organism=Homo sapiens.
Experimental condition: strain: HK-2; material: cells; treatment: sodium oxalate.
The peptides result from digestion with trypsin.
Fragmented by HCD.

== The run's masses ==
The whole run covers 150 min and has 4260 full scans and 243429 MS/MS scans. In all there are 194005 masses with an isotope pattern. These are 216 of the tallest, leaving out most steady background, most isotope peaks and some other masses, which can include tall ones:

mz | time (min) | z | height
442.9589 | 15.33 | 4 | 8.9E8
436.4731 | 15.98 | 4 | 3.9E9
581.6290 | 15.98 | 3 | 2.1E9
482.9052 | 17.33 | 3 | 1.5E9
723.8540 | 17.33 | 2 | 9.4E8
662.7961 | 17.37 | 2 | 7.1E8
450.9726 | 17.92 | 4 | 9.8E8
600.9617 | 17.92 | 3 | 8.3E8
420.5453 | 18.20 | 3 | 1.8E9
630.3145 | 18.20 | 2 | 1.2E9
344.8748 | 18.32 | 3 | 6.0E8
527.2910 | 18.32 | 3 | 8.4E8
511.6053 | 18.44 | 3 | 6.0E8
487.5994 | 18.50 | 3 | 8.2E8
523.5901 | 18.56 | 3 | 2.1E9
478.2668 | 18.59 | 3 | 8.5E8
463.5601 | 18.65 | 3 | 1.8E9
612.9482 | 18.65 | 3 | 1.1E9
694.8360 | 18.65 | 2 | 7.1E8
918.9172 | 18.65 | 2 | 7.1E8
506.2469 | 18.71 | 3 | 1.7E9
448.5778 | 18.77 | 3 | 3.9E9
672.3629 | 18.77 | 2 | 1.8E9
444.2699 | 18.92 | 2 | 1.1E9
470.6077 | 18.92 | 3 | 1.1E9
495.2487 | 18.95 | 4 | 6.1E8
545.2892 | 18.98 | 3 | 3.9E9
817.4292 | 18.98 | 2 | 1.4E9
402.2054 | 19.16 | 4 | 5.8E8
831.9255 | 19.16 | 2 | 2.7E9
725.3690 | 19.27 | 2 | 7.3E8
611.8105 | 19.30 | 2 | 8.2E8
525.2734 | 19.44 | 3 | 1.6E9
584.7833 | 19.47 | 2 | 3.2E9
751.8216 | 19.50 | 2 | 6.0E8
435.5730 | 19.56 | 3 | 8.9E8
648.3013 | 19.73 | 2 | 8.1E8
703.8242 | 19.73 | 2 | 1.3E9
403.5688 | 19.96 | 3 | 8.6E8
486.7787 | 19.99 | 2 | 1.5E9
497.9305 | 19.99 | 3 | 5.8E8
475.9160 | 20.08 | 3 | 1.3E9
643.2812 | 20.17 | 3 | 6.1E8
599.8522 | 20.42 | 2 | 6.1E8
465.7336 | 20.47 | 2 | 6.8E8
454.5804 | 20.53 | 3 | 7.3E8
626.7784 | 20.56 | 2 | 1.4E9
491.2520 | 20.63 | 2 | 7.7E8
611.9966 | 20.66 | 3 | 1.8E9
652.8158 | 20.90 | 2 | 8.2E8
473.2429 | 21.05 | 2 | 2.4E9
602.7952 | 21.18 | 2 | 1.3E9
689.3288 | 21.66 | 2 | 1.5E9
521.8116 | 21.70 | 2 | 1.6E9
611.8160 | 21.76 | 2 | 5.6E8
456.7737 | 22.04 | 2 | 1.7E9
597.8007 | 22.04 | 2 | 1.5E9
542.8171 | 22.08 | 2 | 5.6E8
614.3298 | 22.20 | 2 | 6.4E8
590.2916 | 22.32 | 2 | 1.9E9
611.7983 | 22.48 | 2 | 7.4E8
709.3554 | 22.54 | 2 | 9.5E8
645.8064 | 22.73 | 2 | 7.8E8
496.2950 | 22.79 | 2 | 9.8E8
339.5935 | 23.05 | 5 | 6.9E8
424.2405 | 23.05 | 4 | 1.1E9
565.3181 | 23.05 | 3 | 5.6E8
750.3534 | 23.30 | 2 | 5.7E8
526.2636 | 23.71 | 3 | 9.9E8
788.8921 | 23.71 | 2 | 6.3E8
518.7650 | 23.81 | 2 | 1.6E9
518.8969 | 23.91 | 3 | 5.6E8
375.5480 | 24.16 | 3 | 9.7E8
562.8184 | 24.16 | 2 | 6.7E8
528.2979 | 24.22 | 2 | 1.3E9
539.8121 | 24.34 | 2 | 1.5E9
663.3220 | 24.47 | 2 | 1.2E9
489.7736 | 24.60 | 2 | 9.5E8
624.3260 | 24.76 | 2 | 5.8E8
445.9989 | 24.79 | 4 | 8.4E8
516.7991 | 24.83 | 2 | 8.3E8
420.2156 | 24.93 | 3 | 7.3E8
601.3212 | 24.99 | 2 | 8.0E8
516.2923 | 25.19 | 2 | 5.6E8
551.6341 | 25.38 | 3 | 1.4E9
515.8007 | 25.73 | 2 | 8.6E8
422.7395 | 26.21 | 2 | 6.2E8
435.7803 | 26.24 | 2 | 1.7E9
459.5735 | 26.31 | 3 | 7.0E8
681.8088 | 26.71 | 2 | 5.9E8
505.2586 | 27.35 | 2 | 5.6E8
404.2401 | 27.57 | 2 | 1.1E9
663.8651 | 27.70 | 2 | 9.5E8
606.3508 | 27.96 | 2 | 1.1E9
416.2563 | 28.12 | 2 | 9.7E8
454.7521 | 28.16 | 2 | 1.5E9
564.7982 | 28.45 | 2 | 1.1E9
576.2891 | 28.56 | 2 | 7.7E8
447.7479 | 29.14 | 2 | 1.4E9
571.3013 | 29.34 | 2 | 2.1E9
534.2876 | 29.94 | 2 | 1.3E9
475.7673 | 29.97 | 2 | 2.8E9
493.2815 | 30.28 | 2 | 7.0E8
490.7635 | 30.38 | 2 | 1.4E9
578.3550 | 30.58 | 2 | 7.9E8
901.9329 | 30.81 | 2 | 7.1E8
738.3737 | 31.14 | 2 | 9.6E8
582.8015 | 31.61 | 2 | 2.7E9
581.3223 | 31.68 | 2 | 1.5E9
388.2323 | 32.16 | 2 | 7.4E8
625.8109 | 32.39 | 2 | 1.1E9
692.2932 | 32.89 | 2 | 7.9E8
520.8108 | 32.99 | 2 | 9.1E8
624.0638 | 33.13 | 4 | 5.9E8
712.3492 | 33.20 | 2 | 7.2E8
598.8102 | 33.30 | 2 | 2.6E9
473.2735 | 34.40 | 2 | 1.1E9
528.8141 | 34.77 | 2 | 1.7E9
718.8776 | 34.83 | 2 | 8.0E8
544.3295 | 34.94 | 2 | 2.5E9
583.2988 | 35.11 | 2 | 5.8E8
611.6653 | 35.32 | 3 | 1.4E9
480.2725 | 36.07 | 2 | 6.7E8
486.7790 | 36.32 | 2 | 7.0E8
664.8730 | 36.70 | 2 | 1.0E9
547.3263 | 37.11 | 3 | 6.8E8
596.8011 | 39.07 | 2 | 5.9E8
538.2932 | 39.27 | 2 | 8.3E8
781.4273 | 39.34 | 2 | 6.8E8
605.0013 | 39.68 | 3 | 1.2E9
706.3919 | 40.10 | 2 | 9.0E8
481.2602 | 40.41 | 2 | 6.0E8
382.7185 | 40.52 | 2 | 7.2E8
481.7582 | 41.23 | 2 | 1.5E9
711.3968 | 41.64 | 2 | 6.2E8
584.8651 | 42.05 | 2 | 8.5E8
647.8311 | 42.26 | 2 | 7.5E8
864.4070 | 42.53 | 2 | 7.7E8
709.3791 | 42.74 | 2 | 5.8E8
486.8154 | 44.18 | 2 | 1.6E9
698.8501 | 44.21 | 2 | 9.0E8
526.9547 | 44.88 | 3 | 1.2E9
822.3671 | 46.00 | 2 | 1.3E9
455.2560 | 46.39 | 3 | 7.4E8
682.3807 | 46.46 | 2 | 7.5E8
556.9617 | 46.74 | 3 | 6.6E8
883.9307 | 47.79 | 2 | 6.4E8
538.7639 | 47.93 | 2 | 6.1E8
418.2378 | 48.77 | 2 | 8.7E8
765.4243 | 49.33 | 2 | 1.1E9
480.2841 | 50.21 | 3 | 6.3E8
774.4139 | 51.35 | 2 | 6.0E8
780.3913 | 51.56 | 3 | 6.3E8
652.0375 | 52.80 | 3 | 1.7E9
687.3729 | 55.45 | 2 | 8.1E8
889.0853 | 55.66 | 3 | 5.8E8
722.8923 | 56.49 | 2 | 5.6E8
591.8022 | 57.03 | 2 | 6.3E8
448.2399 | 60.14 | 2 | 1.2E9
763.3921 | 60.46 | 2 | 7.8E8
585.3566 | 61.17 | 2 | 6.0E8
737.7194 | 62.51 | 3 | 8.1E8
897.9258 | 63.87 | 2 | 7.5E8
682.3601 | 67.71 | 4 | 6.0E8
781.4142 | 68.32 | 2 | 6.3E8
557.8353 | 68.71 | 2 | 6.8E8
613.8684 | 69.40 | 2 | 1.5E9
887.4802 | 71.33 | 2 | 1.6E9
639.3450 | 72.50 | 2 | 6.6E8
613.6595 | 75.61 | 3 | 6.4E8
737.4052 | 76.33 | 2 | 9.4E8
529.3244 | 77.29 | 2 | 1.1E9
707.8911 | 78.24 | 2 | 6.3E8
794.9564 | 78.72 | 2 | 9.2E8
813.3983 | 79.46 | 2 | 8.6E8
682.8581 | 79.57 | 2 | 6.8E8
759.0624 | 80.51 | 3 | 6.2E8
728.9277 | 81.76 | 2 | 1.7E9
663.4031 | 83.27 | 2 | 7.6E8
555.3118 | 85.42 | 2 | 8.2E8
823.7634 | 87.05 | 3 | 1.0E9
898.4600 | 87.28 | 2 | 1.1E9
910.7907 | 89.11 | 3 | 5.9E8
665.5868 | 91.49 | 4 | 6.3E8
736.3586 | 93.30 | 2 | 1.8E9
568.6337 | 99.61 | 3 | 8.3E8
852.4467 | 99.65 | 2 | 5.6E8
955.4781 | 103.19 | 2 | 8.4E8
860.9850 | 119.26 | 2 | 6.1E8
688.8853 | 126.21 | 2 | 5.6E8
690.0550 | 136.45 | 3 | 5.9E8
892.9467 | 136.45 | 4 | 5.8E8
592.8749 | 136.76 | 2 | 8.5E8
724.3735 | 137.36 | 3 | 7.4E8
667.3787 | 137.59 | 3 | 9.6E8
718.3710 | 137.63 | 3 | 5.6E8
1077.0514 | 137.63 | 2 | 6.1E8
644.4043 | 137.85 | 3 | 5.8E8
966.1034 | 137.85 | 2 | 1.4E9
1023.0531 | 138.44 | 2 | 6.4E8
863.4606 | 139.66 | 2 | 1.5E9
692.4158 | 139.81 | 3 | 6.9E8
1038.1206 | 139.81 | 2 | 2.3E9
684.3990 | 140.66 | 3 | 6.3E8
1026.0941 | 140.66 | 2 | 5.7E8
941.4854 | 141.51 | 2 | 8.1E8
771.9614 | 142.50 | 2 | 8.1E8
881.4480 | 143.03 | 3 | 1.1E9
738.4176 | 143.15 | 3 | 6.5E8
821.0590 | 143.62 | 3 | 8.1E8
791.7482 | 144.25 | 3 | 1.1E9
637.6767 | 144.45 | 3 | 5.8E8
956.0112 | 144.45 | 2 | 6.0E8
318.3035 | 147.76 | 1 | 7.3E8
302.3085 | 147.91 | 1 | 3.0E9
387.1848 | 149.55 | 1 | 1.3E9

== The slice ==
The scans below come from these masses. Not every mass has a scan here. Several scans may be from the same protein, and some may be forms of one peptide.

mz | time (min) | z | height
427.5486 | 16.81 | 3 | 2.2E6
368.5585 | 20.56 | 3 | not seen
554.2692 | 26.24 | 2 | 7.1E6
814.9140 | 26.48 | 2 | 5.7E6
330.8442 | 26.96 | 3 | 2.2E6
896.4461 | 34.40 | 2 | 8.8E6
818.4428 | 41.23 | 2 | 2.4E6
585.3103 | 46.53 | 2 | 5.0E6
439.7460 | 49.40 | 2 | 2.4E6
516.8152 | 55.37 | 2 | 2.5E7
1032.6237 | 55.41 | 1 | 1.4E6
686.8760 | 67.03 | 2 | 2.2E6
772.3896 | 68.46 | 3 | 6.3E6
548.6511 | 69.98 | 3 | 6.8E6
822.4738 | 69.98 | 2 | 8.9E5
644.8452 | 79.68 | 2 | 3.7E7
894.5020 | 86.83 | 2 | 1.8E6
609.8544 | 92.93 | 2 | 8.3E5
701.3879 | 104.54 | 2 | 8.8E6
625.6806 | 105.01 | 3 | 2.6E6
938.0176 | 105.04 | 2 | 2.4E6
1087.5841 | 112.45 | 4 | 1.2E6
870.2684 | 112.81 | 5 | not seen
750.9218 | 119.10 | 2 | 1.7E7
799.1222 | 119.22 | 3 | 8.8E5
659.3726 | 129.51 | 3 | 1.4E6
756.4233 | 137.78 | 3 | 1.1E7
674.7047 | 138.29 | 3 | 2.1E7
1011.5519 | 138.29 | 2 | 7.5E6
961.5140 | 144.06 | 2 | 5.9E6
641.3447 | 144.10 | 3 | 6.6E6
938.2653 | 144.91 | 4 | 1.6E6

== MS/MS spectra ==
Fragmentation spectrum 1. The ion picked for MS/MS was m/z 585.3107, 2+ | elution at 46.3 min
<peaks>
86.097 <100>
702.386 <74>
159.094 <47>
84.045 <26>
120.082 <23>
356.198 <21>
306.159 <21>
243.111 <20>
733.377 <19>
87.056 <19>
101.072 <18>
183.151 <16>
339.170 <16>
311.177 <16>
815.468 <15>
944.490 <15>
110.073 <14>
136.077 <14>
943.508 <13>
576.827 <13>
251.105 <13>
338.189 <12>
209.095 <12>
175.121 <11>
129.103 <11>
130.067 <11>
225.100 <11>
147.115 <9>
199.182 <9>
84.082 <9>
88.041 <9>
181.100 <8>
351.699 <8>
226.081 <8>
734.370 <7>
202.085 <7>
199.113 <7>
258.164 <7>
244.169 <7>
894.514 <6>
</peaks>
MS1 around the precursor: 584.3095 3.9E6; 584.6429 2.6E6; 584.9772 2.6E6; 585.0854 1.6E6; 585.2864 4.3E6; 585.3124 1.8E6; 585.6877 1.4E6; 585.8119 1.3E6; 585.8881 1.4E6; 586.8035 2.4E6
Peaks accounted for: 175.12 is y1; 306.16 is y2; 733.38 is y7; 943.51 is y9; 209.10 is b2-H2O; 84.05 is imm. E-H2O; 86.10 is imm. L/I; 88.04 is imm. D
Peptide: EPPLGGVVDMR
How sure: 0.90

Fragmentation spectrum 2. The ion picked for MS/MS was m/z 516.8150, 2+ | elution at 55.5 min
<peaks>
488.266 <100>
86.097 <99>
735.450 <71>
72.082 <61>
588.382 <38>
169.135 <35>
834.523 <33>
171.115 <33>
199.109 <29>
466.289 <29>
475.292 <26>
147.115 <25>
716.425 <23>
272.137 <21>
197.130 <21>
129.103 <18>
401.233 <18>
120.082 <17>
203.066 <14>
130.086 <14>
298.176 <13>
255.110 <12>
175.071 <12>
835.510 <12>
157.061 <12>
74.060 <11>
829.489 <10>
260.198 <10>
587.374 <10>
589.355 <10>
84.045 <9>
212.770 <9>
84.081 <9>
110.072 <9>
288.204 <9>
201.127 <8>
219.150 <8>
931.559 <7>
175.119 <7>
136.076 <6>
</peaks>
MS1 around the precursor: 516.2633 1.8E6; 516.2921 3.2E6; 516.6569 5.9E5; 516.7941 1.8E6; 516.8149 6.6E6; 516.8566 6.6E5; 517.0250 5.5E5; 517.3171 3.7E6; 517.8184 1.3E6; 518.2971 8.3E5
Peaks accounted for: 147.12 is y1; 260.20 is y2; 475.29 is y5; 588.38 is y6; 735.45 is y7; 834.52 is y8; 931.56 is y9; 466.29 is y9++; 199.11 is b2; 298.18 is b3; 129.10 is y1-H2O; 130.09 is y1-NH3; 401.23 is y4-NH3; 74.06 is a1; 171.12 is a2; 169.14 is PV-CO internal; 197.13 is PV internal; 72.08 is imm. V; 84.08 is imm. K-NH3; 86.10 is imm. L/I; 120.08 is imm. F
Peptide: TPVFLGSALK
How sure: 0.99

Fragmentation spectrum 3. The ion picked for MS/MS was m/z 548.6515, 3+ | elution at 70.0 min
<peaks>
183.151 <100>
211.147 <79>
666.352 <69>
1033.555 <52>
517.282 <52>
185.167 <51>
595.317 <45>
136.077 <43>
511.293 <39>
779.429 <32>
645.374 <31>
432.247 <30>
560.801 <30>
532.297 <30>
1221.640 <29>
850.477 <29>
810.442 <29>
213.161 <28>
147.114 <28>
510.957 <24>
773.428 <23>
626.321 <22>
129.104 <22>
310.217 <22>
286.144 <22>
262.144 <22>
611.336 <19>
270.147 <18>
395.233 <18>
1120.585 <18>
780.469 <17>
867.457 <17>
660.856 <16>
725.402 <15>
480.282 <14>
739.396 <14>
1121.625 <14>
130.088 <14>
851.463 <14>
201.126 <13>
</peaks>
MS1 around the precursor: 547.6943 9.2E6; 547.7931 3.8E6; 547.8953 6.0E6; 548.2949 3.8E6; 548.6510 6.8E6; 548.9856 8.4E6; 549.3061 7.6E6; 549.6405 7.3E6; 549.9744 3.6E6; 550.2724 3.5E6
Peaks accounted for: 147.11 is y1; 395.23 is y3; 532.30 is y4; 645.37 is y5; 773.43 is y6; 1033.56 is y8; 517.28 is y8++; 1120.59 is y9; 560.80 is y9++; 1221.64 is y10; 660.86 is y11++; 510.96 is y13+++; 211.15 is b2; 129.10 is y1-H2O; 130.09 is y1-NH3; 183.15 is a2; 185.17 is IV-CO internal; 201.13 is VT internal; 213.16 is IV internal; 286.14 is TSP internal; 310.22 is PIV internal; 136.08 is imm. Y; 511.29 is y13+++ M+1
Peptide: IPIVTSPYQIHFTK
How sure: 0.99

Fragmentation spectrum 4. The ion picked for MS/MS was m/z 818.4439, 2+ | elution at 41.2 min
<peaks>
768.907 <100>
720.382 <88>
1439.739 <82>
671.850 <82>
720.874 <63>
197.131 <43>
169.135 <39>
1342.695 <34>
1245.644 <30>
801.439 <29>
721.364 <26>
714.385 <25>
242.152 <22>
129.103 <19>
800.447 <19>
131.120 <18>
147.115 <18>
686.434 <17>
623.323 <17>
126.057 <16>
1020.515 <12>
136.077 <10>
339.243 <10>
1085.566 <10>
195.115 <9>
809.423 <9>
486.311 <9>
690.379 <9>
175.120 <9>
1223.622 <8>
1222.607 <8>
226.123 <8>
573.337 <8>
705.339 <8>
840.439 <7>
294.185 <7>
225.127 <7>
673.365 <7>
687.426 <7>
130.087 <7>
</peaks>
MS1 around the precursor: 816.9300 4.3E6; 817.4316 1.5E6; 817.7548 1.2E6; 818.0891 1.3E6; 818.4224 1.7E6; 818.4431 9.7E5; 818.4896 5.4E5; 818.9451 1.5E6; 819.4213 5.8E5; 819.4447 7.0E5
Peaks accounted for: 175.12 is y1; 1245.64 is y11; 623.32 is y11++; 1342.70 is y12; 671.85 is y12++; 1439.74 is y13; 720.38 is y13++; 768.91 is y14++; 197.13 is b2; 294.19 is b3; 1020.52 is b10; 169.14 is a2; 809.42 is parent-H2O++; 195.12 is PP internal; 226.12 is PQ internal; 242.15 is QL internal
Peptide: VPPPPQSVSMAEQLR
How sure: 0.90

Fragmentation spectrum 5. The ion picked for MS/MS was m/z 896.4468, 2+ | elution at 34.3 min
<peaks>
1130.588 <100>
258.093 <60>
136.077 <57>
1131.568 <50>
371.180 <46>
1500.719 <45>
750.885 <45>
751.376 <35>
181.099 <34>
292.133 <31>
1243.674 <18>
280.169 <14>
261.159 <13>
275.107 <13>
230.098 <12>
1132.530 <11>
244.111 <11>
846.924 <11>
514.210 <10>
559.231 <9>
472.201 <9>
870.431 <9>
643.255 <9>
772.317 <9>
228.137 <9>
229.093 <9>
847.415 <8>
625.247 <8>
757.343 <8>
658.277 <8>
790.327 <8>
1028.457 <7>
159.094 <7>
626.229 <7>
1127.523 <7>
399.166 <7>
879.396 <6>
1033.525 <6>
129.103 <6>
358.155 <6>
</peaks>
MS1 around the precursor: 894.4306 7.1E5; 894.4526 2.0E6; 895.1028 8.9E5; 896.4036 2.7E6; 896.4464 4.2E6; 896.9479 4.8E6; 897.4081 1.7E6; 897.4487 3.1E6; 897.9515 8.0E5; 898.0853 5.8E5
Peaks accounted for: 261.16 is y2; 1033.53 is y9; 1130.59 is y10; 1243.67 is y11; 750.89 is y13++; 292.13 is b2; 129.10 is y1-H2O; 275.11 is b2-NH3; 371.18 is b3-H2O; 228.14 is IN internal; 230.10 is PC[Carbamidomethyl]-CO internal; 258.09 is PC[Carbamidomethyl] internal; 658.28 is PSTQED internal; 136.08 is imm. Y
Peptide: YQPC[Carbamidomethyl]LPSTQEDVINK
How sure: 0.90

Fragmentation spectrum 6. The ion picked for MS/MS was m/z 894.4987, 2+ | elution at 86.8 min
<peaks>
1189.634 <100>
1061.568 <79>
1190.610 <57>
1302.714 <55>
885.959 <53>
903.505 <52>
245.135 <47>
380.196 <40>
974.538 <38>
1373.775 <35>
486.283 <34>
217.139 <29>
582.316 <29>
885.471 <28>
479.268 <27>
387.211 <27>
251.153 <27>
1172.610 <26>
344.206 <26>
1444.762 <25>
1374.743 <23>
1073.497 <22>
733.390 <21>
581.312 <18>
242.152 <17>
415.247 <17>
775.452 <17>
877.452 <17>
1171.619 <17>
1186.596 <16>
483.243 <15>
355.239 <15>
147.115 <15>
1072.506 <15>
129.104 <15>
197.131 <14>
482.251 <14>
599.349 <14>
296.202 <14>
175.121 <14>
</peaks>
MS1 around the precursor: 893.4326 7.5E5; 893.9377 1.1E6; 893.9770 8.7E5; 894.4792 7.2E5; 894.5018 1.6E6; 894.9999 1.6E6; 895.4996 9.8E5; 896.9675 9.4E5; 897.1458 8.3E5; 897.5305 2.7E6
Peaks accounted for: 175.12 is y1; 733.39 is y6; 903.51 is y8; 974.54 is y9; 1061.57 is y10; 1189.63 is y11; 1302.71 is y12; 1373.78 is y13; 245.14 is b2; 344.21 is b3; 415.25 is b4; 486.28 is b5; 479.27 is y9-NH3++; 1171.62 is y11-H2O; 1172.61 is y11-NH3; 217.14 is a2; 242.15 is IQ internal; 355.24 is LVAA internal
Peptide: MLVAAIQSAGLTETLNR
How sure: 0.99

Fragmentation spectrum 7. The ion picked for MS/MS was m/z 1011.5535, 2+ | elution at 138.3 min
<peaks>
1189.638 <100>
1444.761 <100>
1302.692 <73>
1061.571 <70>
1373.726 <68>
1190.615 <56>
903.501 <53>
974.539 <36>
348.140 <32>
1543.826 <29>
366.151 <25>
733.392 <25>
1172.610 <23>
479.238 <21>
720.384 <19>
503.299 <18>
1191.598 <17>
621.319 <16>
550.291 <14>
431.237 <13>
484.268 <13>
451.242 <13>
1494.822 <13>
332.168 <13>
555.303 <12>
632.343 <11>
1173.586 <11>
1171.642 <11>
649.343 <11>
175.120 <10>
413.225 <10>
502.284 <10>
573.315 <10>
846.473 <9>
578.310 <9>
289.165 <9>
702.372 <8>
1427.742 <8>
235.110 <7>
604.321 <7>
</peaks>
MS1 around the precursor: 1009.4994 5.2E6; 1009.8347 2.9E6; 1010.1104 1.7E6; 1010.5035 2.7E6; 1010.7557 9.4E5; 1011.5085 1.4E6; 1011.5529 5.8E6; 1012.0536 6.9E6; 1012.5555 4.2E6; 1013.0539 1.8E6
Relative to scan 6, the neutral mass is about 234.11 Da heavier. Recurring here: scan 6's y1, y6, y8, y9, y10, y11 and y12. Shifted by that mass: scan 6's b2 to 479.24 (b4 here), b3 to 578.31 (b5 here), b4 to 649.34 (b6 here), b5 to 720.38 (b7 here).
Peaks accounted for: 175.12 is y1; 289.17 is y2; 503.30 is y4; 632.34 is y5; 733.39 is y6; 846.47 is y7; 903.50 is y8; 974.54 is y9; 1061.57 is y10; 1189.64 is y11; 1302.69 is y12; 1373.73 is y13; 235.11 is b2; 366.15 is b3; 479.24 is b4; 578.31 is b5; 649.34 is b6; 720.38 is b7; 1172.61 is y11-NH3; 1427.74 is y14-NH3; 348.14 is b3-H2O; 702.37 is b7-H2O; 451.24 is a4; 332.17 is SML internal; 431.24 is SMLV internal
Peptide: FSMLVAAIQSAGLTETLNR
How sure: 0.99

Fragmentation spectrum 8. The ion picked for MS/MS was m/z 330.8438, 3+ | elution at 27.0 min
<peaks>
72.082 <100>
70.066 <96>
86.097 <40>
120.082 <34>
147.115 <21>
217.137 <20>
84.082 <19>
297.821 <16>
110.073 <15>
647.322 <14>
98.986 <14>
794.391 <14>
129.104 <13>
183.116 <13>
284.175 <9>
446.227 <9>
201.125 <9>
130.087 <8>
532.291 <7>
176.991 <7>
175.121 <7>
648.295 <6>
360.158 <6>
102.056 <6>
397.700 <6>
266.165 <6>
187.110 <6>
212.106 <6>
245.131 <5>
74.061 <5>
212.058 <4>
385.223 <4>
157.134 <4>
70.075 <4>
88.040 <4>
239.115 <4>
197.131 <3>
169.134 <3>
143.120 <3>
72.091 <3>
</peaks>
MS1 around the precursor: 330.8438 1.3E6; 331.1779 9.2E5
Peaks accounted for: 147.12 is y1; 74.06 is y1++; 284.18 is y2; 385.22 is y3; 532.29 is y4; 647.32 is y5; 794.39 is y6; 397.70 is y6++; 446.23 is y7++; 297.82 is y7+++; 197.13 is b2; 129.10 is y1-H2O; 130.09 is y1-NH3; 266.17 is y2-H2O; 169.13 is a2; 217.14 is PF-CO internal; 239.12 is TH internal; 245.13 is PF internal; 360.16 is PFD internal; 70.07 is imm. P; 72.08 is imm. V; 84.08 is imm. K-NH3; 88.04 is imm. D; 110.07 is imm. H; 120.08 is imm. F
Peptide: VPFDFTHK
How sure: 0.99

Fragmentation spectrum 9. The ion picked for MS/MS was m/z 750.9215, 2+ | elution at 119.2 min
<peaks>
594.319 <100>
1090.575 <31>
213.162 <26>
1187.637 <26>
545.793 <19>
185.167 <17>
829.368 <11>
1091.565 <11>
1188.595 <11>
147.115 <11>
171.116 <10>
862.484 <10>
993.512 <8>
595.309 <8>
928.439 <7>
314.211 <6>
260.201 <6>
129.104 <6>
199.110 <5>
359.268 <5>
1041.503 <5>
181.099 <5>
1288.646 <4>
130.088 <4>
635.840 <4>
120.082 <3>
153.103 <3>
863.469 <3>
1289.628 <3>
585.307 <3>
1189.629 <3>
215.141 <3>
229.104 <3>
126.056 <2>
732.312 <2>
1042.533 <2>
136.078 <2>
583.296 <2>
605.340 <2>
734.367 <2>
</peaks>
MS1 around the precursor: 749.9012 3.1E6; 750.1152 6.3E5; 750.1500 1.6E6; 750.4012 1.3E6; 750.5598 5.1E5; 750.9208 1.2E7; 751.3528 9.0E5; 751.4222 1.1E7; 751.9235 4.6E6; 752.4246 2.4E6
Peaks accounted for: 147.12 is y1; 260.20 is y2; 359.27 is y3; 605.34 is y5; 862.48 is y8; 993.51 is y9; 1090.58 is y10; 545.79 is y10++; 1187.64 is y11; 594.32 is y11++; 213.16 is b2; 314.21 is b3; 129.10 is y1-H2O; 130.09 is y1-NH3; 585.31 is y11-H2O++; 635.84 is y12-H2O++; 185.17 is a2; 171.12 is TP-CO internal; 181.10 is TP-H2O internal; 199.11 is TP internal; 215.14 is LT internal; 229.10 is PM internal; 583.30 is PPMGTV internal
Peptide: VLTPPMGTVMDVLK
How sure: 0.99

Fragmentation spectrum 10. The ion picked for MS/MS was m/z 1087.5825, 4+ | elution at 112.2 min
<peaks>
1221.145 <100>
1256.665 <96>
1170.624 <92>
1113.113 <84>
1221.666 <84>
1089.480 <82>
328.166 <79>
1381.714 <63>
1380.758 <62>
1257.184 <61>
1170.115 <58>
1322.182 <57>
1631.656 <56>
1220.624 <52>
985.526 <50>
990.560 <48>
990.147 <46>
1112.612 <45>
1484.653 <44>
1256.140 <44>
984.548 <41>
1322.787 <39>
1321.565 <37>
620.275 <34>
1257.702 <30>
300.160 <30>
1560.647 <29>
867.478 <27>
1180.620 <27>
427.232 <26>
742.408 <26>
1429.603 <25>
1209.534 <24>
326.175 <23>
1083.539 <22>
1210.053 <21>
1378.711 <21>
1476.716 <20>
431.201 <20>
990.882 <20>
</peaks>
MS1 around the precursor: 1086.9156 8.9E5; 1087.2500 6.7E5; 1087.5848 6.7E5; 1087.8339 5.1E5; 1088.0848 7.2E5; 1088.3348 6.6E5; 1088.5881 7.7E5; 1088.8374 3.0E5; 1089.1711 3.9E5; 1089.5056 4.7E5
Peaks accounted for: 867.48 is y15++; 985.53 is y17++; 1113.11 is y20++; 742.41 is y20+++; 1170.12 is y21++; 328.17 is b3; 427.23 is b4; 1180.62 is b11; 1170.62 is y21++ M+1
Peptide: NNVVSVNKEPVAEPDIMATNGVVHVITNVLQPPAN[Deamidated]RPQER
How sure: 0.20
Close rivals: NNVVSVNKEPVAEPDIMATNGVVHVITN[Deamidated]VLQPPANRPQER, 0.20
The site of the modification is ambiguous.

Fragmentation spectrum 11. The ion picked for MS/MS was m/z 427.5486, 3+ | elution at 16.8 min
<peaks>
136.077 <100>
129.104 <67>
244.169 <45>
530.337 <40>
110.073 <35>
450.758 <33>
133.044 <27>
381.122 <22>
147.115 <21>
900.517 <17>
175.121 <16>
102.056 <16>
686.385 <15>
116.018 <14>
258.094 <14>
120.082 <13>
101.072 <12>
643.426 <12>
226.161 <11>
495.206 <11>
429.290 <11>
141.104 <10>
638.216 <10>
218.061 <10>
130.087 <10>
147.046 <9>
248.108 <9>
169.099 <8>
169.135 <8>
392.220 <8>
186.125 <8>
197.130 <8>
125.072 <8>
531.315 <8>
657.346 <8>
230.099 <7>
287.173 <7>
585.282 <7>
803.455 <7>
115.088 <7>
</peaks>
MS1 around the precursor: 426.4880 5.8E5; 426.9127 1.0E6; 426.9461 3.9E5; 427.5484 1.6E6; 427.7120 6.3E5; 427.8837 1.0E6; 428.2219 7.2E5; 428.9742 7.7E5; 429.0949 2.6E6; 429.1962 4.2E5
Peaks accounted for: 147.12 is y1; 244.17 is y2; 429.29 is y4; 530.34 is y5; 643.43 is y6; 803.46 is y7; 900.52 is y8; 450.76 is y8++; 638.22 is b5; 129.10 is y1-H2O; 130.09 is y1-NH3; 186.13 is GK internal; 218.06 is GC[Carbamidomethyl] internal; 230.10 is C[Carbamidomethyl]P-CO internal; 258.09 is C[Carbamidomethyl]P internal; 287.17 is TGK internal; 657.35 is PC[Carbamidomethyl]ITGK internal; 133.04 is imm. C(cam); 136.08 is imm. Y
Peptide: YGC[Carbamidomethyl]PC[Carbamidomethyl]ITGKPK
How sure: 0.99

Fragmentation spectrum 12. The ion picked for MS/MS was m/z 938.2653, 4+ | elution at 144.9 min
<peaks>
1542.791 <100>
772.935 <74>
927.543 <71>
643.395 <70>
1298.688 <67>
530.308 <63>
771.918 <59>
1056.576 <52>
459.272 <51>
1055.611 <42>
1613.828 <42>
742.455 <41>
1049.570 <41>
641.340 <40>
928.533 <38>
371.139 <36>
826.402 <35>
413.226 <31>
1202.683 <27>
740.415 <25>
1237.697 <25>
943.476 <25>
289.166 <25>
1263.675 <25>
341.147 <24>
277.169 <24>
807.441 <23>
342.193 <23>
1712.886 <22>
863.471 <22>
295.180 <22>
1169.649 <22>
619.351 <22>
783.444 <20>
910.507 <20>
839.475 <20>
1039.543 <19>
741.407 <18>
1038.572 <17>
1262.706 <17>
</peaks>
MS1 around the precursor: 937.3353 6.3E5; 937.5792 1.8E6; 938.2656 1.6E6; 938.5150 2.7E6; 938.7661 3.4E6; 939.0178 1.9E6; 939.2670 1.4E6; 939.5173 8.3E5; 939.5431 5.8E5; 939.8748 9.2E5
Peaks accounted for: 289.17 is y2; 459.27 is y4; 530.31 is y5; 643.40 is y6; 742.46 is y7; 927.54 is y9; 1055.61 is y10; 1202.68 is y11; 1542.79 is y14; 771.92 is y14++; 1613.83 is y15; 807.44 is y15++; 783.44 is b8; 943.48 is b9; 1056.58 is b10; 1169.65 is b11; 1298.69 is b12; 910.51 is y9-NH3; 1038.57 is y10-NH3; 295.18 is b3-H2O; 1039.54 is b10-NH3; 341.15 is PNE internal; 413.23 is PIMA internal; 641.34 is PIMAVE internal
Peptide: QALANATLC[Carbamidomethyl]ILEPIMAVEVVAPNEFQGQVIAGINR
How sure: 0.90

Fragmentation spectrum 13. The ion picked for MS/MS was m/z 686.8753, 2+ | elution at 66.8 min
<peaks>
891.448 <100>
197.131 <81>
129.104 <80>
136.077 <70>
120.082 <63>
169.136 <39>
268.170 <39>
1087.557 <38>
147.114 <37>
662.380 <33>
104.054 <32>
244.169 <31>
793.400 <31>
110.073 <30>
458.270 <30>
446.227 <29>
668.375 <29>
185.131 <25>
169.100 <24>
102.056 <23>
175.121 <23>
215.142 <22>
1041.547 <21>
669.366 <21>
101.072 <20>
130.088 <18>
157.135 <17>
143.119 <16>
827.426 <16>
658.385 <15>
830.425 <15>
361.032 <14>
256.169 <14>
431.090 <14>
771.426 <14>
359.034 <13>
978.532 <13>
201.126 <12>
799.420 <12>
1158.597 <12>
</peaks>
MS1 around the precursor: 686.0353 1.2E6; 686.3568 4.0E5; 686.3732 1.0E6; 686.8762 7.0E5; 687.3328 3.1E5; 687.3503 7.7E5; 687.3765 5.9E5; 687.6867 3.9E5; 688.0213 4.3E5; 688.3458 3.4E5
Peaks accounted for: 147.11 is y1; 891.45 is y7; 446.23 is y7++; 1087.56 is y9; 1158.60 is y10; 215.14 is b2; 129.10 is y1-H2O; 130.09 is y1-NH3; 197.13 is b2-H2O; 268.17 is b3-H2O; 110.07 is imm. H; 120.08 is imm. F
Peptide: ITAPVPFDFTHK
How sure: 0.70

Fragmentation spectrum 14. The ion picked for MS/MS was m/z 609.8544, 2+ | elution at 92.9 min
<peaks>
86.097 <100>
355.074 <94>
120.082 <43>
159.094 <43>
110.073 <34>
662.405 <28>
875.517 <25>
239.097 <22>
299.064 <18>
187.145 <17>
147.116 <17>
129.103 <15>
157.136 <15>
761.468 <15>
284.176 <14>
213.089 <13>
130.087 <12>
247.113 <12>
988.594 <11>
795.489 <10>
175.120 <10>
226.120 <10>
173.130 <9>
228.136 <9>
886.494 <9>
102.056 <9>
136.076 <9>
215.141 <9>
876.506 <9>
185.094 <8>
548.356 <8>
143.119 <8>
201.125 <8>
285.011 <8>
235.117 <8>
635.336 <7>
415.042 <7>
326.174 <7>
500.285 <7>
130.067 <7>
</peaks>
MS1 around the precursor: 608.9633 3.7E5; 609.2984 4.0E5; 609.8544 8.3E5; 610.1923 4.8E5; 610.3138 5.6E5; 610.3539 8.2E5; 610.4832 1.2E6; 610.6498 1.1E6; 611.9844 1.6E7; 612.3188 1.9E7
Peaks accounted for: 175.12 is y1; 548.36 is y4; 662.41 is y5; 761.47 is y6; 875.52 is y7; 988.59 is y8; 213.09 is b2-H2O; 326.17 is b3-H2O; 102.06 is a1; 86.10 is imm. L/I; 120.08 is imm. F
Peptide: ETLNVNFLLR
How sure: 0.99

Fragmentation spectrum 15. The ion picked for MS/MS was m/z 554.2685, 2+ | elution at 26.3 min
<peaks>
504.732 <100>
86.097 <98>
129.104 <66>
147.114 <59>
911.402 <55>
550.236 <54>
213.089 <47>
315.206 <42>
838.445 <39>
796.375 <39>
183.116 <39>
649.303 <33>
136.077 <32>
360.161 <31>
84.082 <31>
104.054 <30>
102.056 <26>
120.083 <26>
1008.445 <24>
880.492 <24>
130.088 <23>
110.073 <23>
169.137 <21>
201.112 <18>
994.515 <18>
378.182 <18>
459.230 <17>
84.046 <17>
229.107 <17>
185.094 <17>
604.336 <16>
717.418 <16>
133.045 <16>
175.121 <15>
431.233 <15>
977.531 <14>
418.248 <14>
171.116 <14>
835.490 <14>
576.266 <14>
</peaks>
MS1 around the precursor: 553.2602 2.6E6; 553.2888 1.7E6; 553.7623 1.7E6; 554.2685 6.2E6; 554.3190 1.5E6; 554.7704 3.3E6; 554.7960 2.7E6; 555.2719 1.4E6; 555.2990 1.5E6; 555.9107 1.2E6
Peaks accounted for: 147.11 is y1; 378.18 is y3; 550.24 is y5; 649.30 is y6; 796.38 is y7; 911.40 is y8; 504.73 is y9++; 459.23 is b4; 129.10 is y1-H2O; 130.09 is y1-NH3; 169.14 is a2; 431.23 is a4; 360.16 is PDF internal; 84.08 is imm. K-NH3; 120.08 is imm. F; 133.05 is imm. C(cam)
Peptide: VPDFVGDAC[Carbamidomethyl]K
How sure: 0.99

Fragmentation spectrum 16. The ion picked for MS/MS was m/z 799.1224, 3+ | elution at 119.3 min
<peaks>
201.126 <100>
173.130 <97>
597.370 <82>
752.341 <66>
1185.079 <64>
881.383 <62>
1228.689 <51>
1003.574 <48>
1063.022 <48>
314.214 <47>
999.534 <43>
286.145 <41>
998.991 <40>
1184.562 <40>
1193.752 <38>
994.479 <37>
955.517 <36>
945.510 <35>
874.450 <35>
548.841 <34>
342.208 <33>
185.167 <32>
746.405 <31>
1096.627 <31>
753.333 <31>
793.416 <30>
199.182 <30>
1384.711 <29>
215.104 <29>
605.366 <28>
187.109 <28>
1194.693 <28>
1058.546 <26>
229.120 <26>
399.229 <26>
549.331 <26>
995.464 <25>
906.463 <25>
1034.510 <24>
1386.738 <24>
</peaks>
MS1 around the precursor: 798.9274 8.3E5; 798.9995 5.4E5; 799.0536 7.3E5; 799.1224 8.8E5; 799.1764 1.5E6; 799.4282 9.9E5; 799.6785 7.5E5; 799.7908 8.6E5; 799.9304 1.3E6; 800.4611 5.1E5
Peaks accounted for: 874.45 is y8; 1058.55 is y10
Peptide: KGLIAAIC[Carbamidomethyl]AGPTALLAHEIGFGSK
How sure: 0.60

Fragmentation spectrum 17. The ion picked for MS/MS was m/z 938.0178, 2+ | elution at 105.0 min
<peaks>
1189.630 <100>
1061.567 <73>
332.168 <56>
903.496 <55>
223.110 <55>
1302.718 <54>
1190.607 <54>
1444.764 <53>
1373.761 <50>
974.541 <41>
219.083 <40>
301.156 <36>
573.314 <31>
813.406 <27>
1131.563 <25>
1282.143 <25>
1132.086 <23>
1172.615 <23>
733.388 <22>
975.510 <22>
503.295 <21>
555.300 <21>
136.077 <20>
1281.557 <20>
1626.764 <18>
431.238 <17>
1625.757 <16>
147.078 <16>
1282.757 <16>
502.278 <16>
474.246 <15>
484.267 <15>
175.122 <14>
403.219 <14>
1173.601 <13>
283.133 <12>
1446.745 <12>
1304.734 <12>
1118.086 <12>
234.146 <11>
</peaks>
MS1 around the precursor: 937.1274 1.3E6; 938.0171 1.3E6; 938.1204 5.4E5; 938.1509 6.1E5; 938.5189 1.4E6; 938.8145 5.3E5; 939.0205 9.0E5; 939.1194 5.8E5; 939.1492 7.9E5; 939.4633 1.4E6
Compared with scan 6, the neutral mass is about 87.04 Da heavier. Recurring here: that scan's y1, y6, y8, y9, y10, y11, y12 and y13. Moved by the same mass: that scan's b2 to 332.17 (b3 here), b3 to 431.24 (b4 here), b4 to 502.28 (b5 here), b5 to 573.31 (b6 here).
Peaks accounted for: 175.12 is y1; 503.30 is y4; 733.39 is y6; 903.50 is y8; 974.54 is y9; 1061.57 is y10; 1189.63 is y11; 1302.72 is y12; 1373.76 is y13; 219.08 is b2; 332.17 is b3; 431.24 is b4; 502.28 is b5; 573.31 is b6; 1172.62 is y11-NH3; 484.27 is b5-H2O; 555.30 is b6-H2O
Peptide: SMLVAAIQSAGLTETLNR
How sure: 0.99

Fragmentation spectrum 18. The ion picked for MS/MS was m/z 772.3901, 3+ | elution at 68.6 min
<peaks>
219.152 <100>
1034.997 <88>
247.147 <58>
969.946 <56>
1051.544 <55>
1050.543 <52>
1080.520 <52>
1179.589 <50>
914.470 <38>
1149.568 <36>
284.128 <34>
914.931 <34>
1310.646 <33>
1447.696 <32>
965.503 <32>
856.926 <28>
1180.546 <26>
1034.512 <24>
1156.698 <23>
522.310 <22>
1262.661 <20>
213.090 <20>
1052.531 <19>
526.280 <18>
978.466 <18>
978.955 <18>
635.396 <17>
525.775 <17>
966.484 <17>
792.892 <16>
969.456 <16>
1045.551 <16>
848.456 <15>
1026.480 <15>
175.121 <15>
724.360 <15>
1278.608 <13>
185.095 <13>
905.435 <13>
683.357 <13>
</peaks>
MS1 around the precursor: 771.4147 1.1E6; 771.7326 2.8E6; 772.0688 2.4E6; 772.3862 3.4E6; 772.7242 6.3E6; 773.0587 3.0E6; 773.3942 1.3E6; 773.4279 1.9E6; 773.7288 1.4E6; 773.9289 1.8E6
Peaks accounted for: 175.12 is y1; 522.31 is y4; 635.40 is y5; 965.50 is y8; 1080.52 is y9; 1179.59 is y10; 1310.65 is y11; 1447.70 is y12; 724.36 is y12++; 792.89 is y13++; 856.93 is y15++; 978.47 is y17++; 1035.00 is y18++; 247.15 is b2; 905.44 is y16-H2O++; 969.46 is y17-H2O++; 969.95 is y17-NH3++; 1026.48 is y18-NH3++; 219.15 is a2
Peptide: FVLQDGAHHMVDSNEISFIR
How sure: 0.99

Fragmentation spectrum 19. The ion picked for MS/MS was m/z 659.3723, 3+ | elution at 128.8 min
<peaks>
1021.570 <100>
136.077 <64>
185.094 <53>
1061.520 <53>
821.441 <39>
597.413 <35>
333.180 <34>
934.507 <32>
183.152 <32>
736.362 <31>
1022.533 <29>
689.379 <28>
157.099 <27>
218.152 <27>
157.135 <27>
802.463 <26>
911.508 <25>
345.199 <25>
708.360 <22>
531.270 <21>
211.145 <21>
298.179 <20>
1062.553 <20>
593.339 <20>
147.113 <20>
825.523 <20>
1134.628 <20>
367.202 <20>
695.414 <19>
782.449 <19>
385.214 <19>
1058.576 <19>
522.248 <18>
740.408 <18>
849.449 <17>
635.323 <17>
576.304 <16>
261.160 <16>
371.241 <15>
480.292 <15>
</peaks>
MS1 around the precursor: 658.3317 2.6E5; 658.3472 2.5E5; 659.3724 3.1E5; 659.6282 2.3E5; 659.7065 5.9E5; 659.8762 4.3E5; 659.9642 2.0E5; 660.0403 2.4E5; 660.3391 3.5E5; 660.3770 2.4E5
Peaks accounted for: 147.11 is y1; 261.16 is y2; 635.32 is y5; 736.36 is y6; 849.45 is y7; 1061.52 is y9; 531.27 is y9++; 211.15 is b2; 689.38 is b6; 345.20 is b6++; 802.46 is b7; 183.15 is a2
Peptide: IPMLPHLLPDITLTC[Carbamidomethyl]NK
How sure: 0.99

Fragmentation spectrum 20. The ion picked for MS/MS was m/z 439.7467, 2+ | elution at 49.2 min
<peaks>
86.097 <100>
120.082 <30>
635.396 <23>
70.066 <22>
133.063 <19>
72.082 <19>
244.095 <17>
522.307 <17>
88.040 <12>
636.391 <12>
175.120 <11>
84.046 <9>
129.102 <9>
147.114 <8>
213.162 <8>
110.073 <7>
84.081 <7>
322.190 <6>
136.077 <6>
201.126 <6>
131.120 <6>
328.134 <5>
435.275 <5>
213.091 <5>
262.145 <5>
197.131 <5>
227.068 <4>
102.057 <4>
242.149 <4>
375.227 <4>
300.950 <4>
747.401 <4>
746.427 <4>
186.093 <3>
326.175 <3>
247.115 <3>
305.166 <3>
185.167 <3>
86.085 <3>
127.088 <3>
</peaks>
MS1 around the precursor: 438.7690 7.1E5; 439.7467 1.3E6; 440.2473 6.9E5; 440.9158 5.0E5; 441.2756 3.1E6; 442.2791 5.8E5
Compared with scan 18, the neutral mass is about 1436.67 Da lighter. Shared peaks include that scan's y1, y4 and y5.
Peaks accounted for: 175.12 is y1; 435.28 is y3; 522.31 is y4; 635.40 is y5; 244.10 is b2; 746.43 is y6-H2O; 747.40 is y6-NH3; 227.07 is b2-NH3; 201.13 is IS internal; 84.05 is imm. E-H2O; 86.10 is imm. L/I; 102.06 is imm. E; 120.08 is imm. F
Peptide: NEISFIR
How sure: 0.90

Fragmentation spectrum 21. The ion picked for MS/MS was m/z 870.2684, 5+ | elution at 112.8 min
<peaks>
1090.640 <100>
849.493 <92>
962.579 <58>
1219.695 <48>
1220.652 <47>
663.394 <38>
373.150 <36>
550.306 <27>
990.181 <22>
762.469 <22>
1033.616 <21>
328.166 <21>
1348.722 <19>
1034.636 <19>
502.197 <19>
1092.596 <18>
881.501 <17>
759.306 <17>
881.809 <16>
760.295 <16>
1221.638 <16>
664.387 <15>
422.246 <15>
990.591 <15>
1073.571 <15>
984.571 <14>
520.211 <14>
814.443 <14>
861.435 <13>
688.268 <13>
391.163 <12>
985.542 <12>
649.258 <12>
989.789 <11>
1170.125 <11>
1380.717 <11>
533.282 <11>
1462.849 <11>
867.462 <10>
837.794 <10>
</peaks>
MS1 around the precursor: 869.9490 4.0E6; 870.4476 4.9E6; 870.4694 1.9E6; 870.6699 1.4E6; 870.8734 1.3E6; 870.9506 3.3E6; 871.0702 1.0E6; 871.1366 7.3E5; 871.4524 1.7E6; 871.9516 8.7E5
Peaks accounted for: 533.28 is y9++; 867.46 is y15++; 985.54 is y17++; 1170.13 is y21++; 1220.65 is y22++; 837.79 is y23+++; 328.17 is b3; 1380.72 is b13; 1221.64 is b35+++; 1348.72 is b38+++
Peptide: NNVVSVNKEPVAEPDIMATNGVVHVITNVLQPPAN[Deamidated]RPQER
How sure: 0.65
Close rivals: NNVVSVNKEPVAEPDIMATNGVVHVITNVLQPPANRPQ[Deamidated]ER, 0.10
The site of the modification is ambiguous.

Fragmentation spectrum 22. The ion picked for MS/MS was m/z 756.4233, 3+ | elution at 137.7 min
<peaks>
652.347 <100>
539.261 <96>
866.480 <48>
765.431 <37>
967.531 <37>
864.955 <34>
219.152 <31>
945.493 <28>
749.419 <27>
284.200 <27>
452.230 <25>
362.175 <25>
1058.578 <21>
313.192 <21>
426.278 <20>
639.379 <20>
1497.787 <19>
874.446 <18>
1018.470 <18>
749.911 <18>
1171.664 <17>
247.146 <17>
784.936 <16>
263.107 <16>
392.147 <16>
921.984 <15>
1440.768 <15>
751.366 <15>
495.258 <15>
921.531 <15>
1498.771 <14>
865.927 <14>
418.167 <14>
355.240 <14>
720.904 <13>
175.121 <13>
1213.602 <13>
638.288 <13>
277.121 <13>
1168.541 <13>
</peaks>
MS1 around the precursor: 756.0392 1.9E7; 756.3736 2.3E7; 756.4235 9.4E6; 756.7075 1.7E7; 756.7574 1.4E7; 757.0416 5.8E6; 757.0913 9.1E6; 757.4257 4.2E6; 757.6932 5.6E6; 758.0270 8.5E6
Peaks accounted for: 495.26 is y5; 874.45 is y8; 945.49 is y9; 1058.58 is y10; 1171.66 is y11; 720.90 is y14++; 749.42 is y15++; 784.94 is y16++; 864.96 is y17++; 284.20 is b3; 355.24 is b4; 426.28 is b5
Peptide: GLIAAIC[Carbamidomethyl]AGPTALLAHEIGFGSK
How sure: 0.99
Looks chimeric with: VFDFELSSQDMTTLLSYNR, charge 3, m/z 756.04; its peaks: 175.12 is y1; 247.15 is b2; 362.18 is b3; 452.23 is y3; 638.29 is b5; 652.35 is y5; 765.43 is y6; 866.48 is y7; 967.53 is y8; 1213.60 is y10

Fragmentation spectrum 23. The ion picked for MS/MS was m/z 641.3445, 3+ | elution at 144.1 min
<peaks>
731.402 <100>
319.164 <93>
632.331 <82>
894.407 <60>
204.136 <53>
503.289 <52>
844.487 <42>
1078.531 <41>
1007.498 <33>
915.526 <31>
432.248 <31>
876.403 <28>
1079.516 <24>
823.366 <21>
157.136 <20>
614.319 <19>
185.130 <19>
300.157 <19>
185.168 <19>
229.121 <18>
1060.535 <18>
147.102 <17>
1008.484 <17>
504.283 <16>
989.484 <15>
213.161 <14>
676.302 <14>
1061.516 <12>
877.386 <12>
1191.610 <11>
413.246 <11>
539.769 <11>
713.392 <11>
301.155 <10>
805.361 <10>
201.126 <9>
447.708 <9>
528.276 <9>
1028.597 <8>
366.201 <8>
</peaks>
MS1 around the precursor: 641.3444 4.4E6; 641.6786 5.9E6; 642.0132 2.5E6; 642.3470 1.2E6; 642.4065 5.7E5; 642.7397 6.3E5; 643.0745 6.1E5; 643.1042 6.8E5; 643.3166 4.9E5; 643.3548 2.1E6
Peaks accounted for: 204.14 is y2; 319.16 is y3; 432.25 is y4; 503.29 is y5; 632.33 is y6; 731.40 is y7; 366.20 is y7++; 844.49 is y8; 915.53 is y9; 1028.60 is y10; 676.30 is b7; 823.37 is b8; 894.41 is b9; 1007.50 is b10; 1078.53 is b11; 1191.61 is b12; 301.16 is y3-H2O; 614.32 is y6-H2O; 713.39 is y7-H2O; 805.36 is b8-H2O; 876.40 is b9-H2O; 989.48 is b10-H2O; 157.14 is AL-CO internal; 185.13 is AL internal; 185.17 is IV-CO internal; 201.13 is VE-CO internal; 213.16 is IV internal; 229.12 is VE internal; 300.16 is VEA internal; 413.25 is AIVE internal
Peptide: GPGTSFEFALAIVEALN[Deamidated]GK
How sure: 0.99

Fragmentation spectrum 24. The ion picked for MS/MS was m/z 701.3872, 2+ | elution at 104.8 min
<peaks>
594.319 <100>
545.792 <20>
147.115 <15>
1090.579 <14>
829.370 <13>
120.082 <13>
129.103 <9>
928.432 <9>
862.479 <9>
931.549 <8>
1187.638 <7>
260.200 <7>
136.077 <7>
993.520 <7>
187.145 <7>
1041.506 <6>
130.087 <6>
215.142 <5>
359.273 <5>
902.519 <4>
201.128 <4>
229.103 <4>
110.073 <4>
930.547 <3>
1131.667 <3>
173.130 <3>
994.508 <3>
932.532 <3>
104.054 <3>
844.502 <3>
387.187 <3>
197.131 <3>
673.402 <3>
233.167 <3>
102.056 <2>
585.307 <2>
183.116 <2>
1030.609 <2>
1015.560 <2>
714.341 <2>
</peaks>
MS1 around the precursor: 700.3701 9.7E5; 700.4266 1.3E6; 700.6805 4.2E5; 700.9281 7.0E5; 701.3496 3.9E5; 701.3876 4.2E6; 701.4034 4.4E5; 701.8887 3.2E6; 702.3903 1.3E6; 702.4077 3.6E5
Compared with scan 9, this peptide measures about 99.07 Da lighter. The peaks in common include that scan's y2, y3, y8, y9, y10, y10++, y11 and y11++. Shifted by that mass: that scan's b3 to 215.14 (b2 here).
Peaks accounted for: 147.12 is y1; 260.20 is y2; 359.27 is y3; 862.48 is y8; 993.52 is y9; 1090.58 is y10; 545.79 is y10++; 1187.64 is y11; 594.32 is y11++; 215.14 is b2; 129.10 is y1-H2O; 130.09 is y1-NH3; 197.13 is b2-H2O; 187.15 is a2; 173.13 is TV-CO internal; 183.12 is TV-H2O internal; 201.13 is TV internal; 229.10 is PM internal; 104.05 is imm. M
Peptide: LTPPMGTVMDVLK
How sure: 0.99

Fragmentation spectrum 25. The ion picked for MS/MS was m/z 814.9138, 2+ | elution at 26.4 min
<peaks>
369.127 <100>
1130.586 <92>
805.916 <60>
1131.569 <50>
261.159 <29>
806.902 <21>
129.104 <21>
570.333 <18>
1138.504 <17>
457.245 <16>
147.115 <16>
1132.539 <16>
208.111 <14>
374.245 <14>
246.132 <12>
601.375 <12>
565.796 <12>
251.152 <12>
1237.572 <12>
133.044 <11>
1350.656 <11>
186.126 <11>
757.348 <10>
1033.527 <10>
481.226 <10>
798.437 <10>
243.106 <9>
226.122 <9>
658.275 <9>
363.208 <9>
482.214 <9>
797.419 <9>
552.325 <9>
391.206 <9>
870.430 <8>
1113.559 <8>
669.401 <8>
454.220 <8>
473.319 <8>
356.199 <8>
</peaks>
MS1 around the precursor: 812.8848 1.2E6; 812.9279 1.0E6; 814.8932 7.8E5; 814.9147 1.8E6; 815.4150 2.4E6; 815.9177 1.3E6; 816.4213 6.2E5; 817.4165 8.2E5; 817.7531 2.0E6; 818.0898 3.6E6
Compared with scan 5, this peptide measures about 163.07 Da lighter. The peaks in common include scan 5's y2, y9 and y10.
Peaks accounted for: 147.12 is y1; 261.16 is y2; 374.25 is y3; 473.32 is y4; 1033.53 is y9; 1130.59 is y10; 565.80 is y10++; 226.12 is b2; 129.10 is y1-H2O; 570.33 is y5-H2O; 1113.56 is y10-NH3; 208.11 is b2-H2O; 369.13 is b3-NH3; 481.23 is b4-H2O; 482.21 is b4-NH3; 1138.50 is b10-H2O; 1237.57 is b11-H2O; 1350.66 is b12-H2O; 658.28 is PSTQED internal; 133.04 is imm. C(cam)
Peptide: QPC[Carbamidomethyl]LPSTQEDVINK
How sure: 0.90

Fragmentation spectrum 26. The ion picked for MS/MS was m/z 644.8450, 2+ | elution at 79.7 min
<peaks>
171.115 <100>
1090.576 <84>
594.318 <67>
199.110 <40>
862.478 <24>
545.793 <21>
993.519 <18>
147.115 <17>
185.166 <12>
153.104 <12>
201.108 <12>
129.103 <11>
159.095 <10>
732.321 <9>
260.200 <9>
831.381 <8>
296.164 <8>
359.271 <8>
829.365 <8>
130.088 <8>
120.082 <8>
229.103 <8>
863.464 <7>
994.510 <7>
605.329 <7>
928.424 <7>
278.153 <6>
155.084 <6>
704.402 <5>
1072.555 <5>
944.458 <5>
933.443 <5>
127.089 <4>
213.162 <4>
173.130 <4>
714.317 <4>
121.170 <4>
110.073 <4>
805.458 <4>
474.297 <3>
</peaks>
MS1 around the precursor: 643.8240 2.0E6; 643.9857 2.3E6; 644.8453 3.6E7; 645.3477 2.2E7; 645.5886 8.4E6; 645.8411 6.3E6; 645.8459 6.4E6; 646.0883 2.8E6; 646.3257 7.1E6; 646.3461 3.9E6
Against scan 24, the neutral mass is about 113.08 Da lighter. The peaks in common include scan 24's y1, y2, y3, y8, y9, y10, y10++ and y11++.
Peaks accounted for: 147.12 is y1; 260.20 is y2; 359.27 is y3; 474.30 is y4; 704.40 is y6; 805.46 is y7; 862.48 is y8; 993.52 is y9; 1090.58 is y10; 545.79 is y10++; 594.32 is y11++; 199.11 is b2; 296.16 is b3; 129.10 is y1-H2O; 130.09 is y1-NH3; 1072.56 is y10-H2O; 278.15 is b3-H2O; 171.12 is a2; 185.17 is VL-CO internal; 201.11 is PM-CO internal; 213.16 is VL internal; 229.10 is PM internal
Peptide: TPPMGTVMDVLK
How sure: 0.99

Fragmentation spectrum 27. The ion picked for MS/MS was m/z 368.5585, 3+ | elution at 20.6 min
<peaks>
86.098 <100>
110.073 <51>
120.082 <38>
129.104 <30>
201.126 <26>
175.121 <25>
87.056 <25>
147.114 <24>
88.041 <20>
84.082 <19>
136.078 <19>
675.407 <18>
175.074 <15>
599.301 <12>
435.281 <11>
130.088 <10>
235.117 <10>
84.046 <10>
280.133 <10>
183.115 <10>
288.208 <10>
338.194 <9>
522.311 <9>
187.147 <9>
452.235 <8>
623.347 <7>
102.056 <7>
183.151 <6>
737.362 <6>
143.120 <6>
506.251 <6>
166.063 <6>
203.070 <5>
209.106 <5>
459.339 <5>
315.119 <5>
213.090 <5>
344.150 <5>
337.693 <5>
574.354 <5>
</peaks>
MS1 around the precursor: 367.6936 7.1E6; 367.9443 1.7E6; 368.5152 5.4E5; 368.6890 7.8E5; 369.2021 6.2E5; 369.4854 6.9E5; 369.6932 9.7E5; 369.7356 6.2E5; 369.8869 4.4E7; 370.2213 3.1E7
Peaks accounted for: 147.11 is y1; 187.15 is y3++; 175.07 is b2; 209.11 is b4++; 129.10 is y1-H2O; 130.09 is y1-NH3; 84.08 is imm. K-NH3; 86.10 is imm. L/I; 87.06 is imm. N
Peptide: SSNKSLNLLK
How sure: 0.20
Close rivals: GLEKTSLNIK selected as M+1, 0.10
The evidence is split between these peptides.

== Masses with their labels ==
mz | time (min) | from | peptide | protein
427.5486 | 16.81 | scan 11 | YGC[Carbamidomethyl]PC[Carbamidomethyl]ITGKPK | GFM1
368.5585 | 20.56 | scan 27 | SSNKSLNLLK (only a guess) | NPLOC4, if the peptide is right
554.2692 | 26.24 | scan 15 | VPDFVGDAC[Carbamidomethyl]K | MVP
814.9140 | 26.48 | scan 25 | QPC[Carbamidomethyl]LPSTQEDVINK | GFM1
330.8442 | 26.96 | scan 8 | VPFDFTHK | GFM1
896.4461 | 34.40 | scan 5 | YQPC[Carbamidomethyl]LPSTQEDVINK | GFM1
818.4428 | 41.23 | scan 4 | VPPPPQSVSMAEQLR | SHC1
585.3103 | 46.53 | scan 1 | EPPLGGVVDMR | SHC1
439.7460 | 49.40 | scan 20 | NEISFIR | GFM1
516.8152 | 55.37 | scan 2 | TPVFLGSALK | GFM1
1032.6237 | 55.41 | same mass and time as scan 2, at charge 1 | TPVFLGSALK | GFM1
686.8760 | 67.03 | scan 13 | ITAPVPFDFTHK (uncertain) | GFM1, if the peptide is right
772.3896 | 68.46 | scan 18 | FVLQDGAHHMVDSNEISFIR | GFM1
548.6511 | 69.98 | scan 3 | IPIVTSPYQIHFTK | C3
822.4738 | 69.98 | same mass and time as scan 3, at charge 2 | IPIVTSPYQIHFTK | C3
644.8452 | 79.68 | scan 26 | TPPMGTVMDVLK | TGFBI
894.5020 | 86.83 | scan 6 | MLVAAIQSAGLTETLNR | TGFBI
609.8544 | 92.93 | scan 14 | ETLNVNFLLR | C3
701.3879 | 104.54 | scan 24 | LTPPMGTVMDVLK | TGFBI
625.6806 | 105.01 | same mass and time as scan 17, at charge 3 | SMLVAAIQSAGLTETLNR | TGFBI
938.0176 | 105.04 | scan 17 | SMLVAAIQSAGLTETLNR | TGFBI
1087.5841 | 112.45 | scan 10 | NNVVSVNKEPVAEPDIMATNGVVHVITNVLQPPAN[Deamidated]RPQER (only a guess) | TGFBI, if the peptide is right
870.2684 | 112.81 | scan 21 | NNVVSVNKEPVAEPDIMATNGVVHVITNVLQPPAN[Deamidated]RPQER (uncertain) | TGFBI, if the peptide is right
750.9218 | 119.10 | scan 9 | VLTPPMGTVMDVLK | TGFBI
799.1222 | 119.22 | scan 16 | KGLIAAIC[Carbamidomethyl]AGPTALLAHEIGFGSK (uncertain) | PARK7, if the peptide is right
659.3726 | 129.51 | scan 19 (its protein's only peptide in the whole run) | IPMLPHLLPDITLTC[Carbamidomethyl]NK | PTPN13 (rests on one peptide)
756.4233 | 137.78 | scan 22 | GLIAAIC[Carbamidomethyl]AGPTALLAHEIGFGSK | PARK7
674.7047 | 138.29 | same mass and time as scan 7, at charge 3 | FSMLVAAIQSAGLTETLNR | TGFBI
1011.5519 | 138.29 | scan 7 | FSMLVAAIQSAGLTETLNR | TGFBI
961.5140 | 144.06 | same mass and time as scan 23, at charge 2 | GPGTSFEFALAIVEALN[Deamidated]GK | PARK7
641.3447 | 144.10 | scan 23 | GPGTSFEFALAIVEALN[Deamidated]GK | PARK7
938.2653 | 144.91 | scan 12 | QALANATLC[Carbamidomethyl]ILEPIMAVEVVAPNEFQGQVIAGINR | GFM1

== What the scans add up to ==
- Scans 1 and 4: 2 peptides of SHC-transforming protein 1 (SHC1, P29353). These scans cover residues 357-367 and 470-484 of its 583 residues.
- Scans 2, 5, 8, 11, 12, 18, 20 and 25: 8 peptides of Elongation factor G, mitochondrial (GFM1, Q96RP9). These scans cover residues 293-302, 512-522, 533-540, 609-628, 636-670 and 720-734 of its 751 residues. Scan 13 may belong here too.
- Scans 3 and 14: 2 peptides of Complement C3 (C3, P01024). These scans cover residues 346-359 and 469-478 of its 1663 residues.
- Scans 6, 7, 9, 17, 24 and 26: 6 peptides of Transforming growth factor-beta-induced protein ig-h3 (TGFBI, Q15582). These scans cover residues 497-510 and 515-533 of its 683 residues. Scans 10 and 21 may belong here too.
- Scans 22 and 23: 2 peptides of Parkinson disease protein 7 (PARK7, Q99497). These scans cover residues 100-122 and 157-175 of its 189 residues. Scan 16 may belong here too.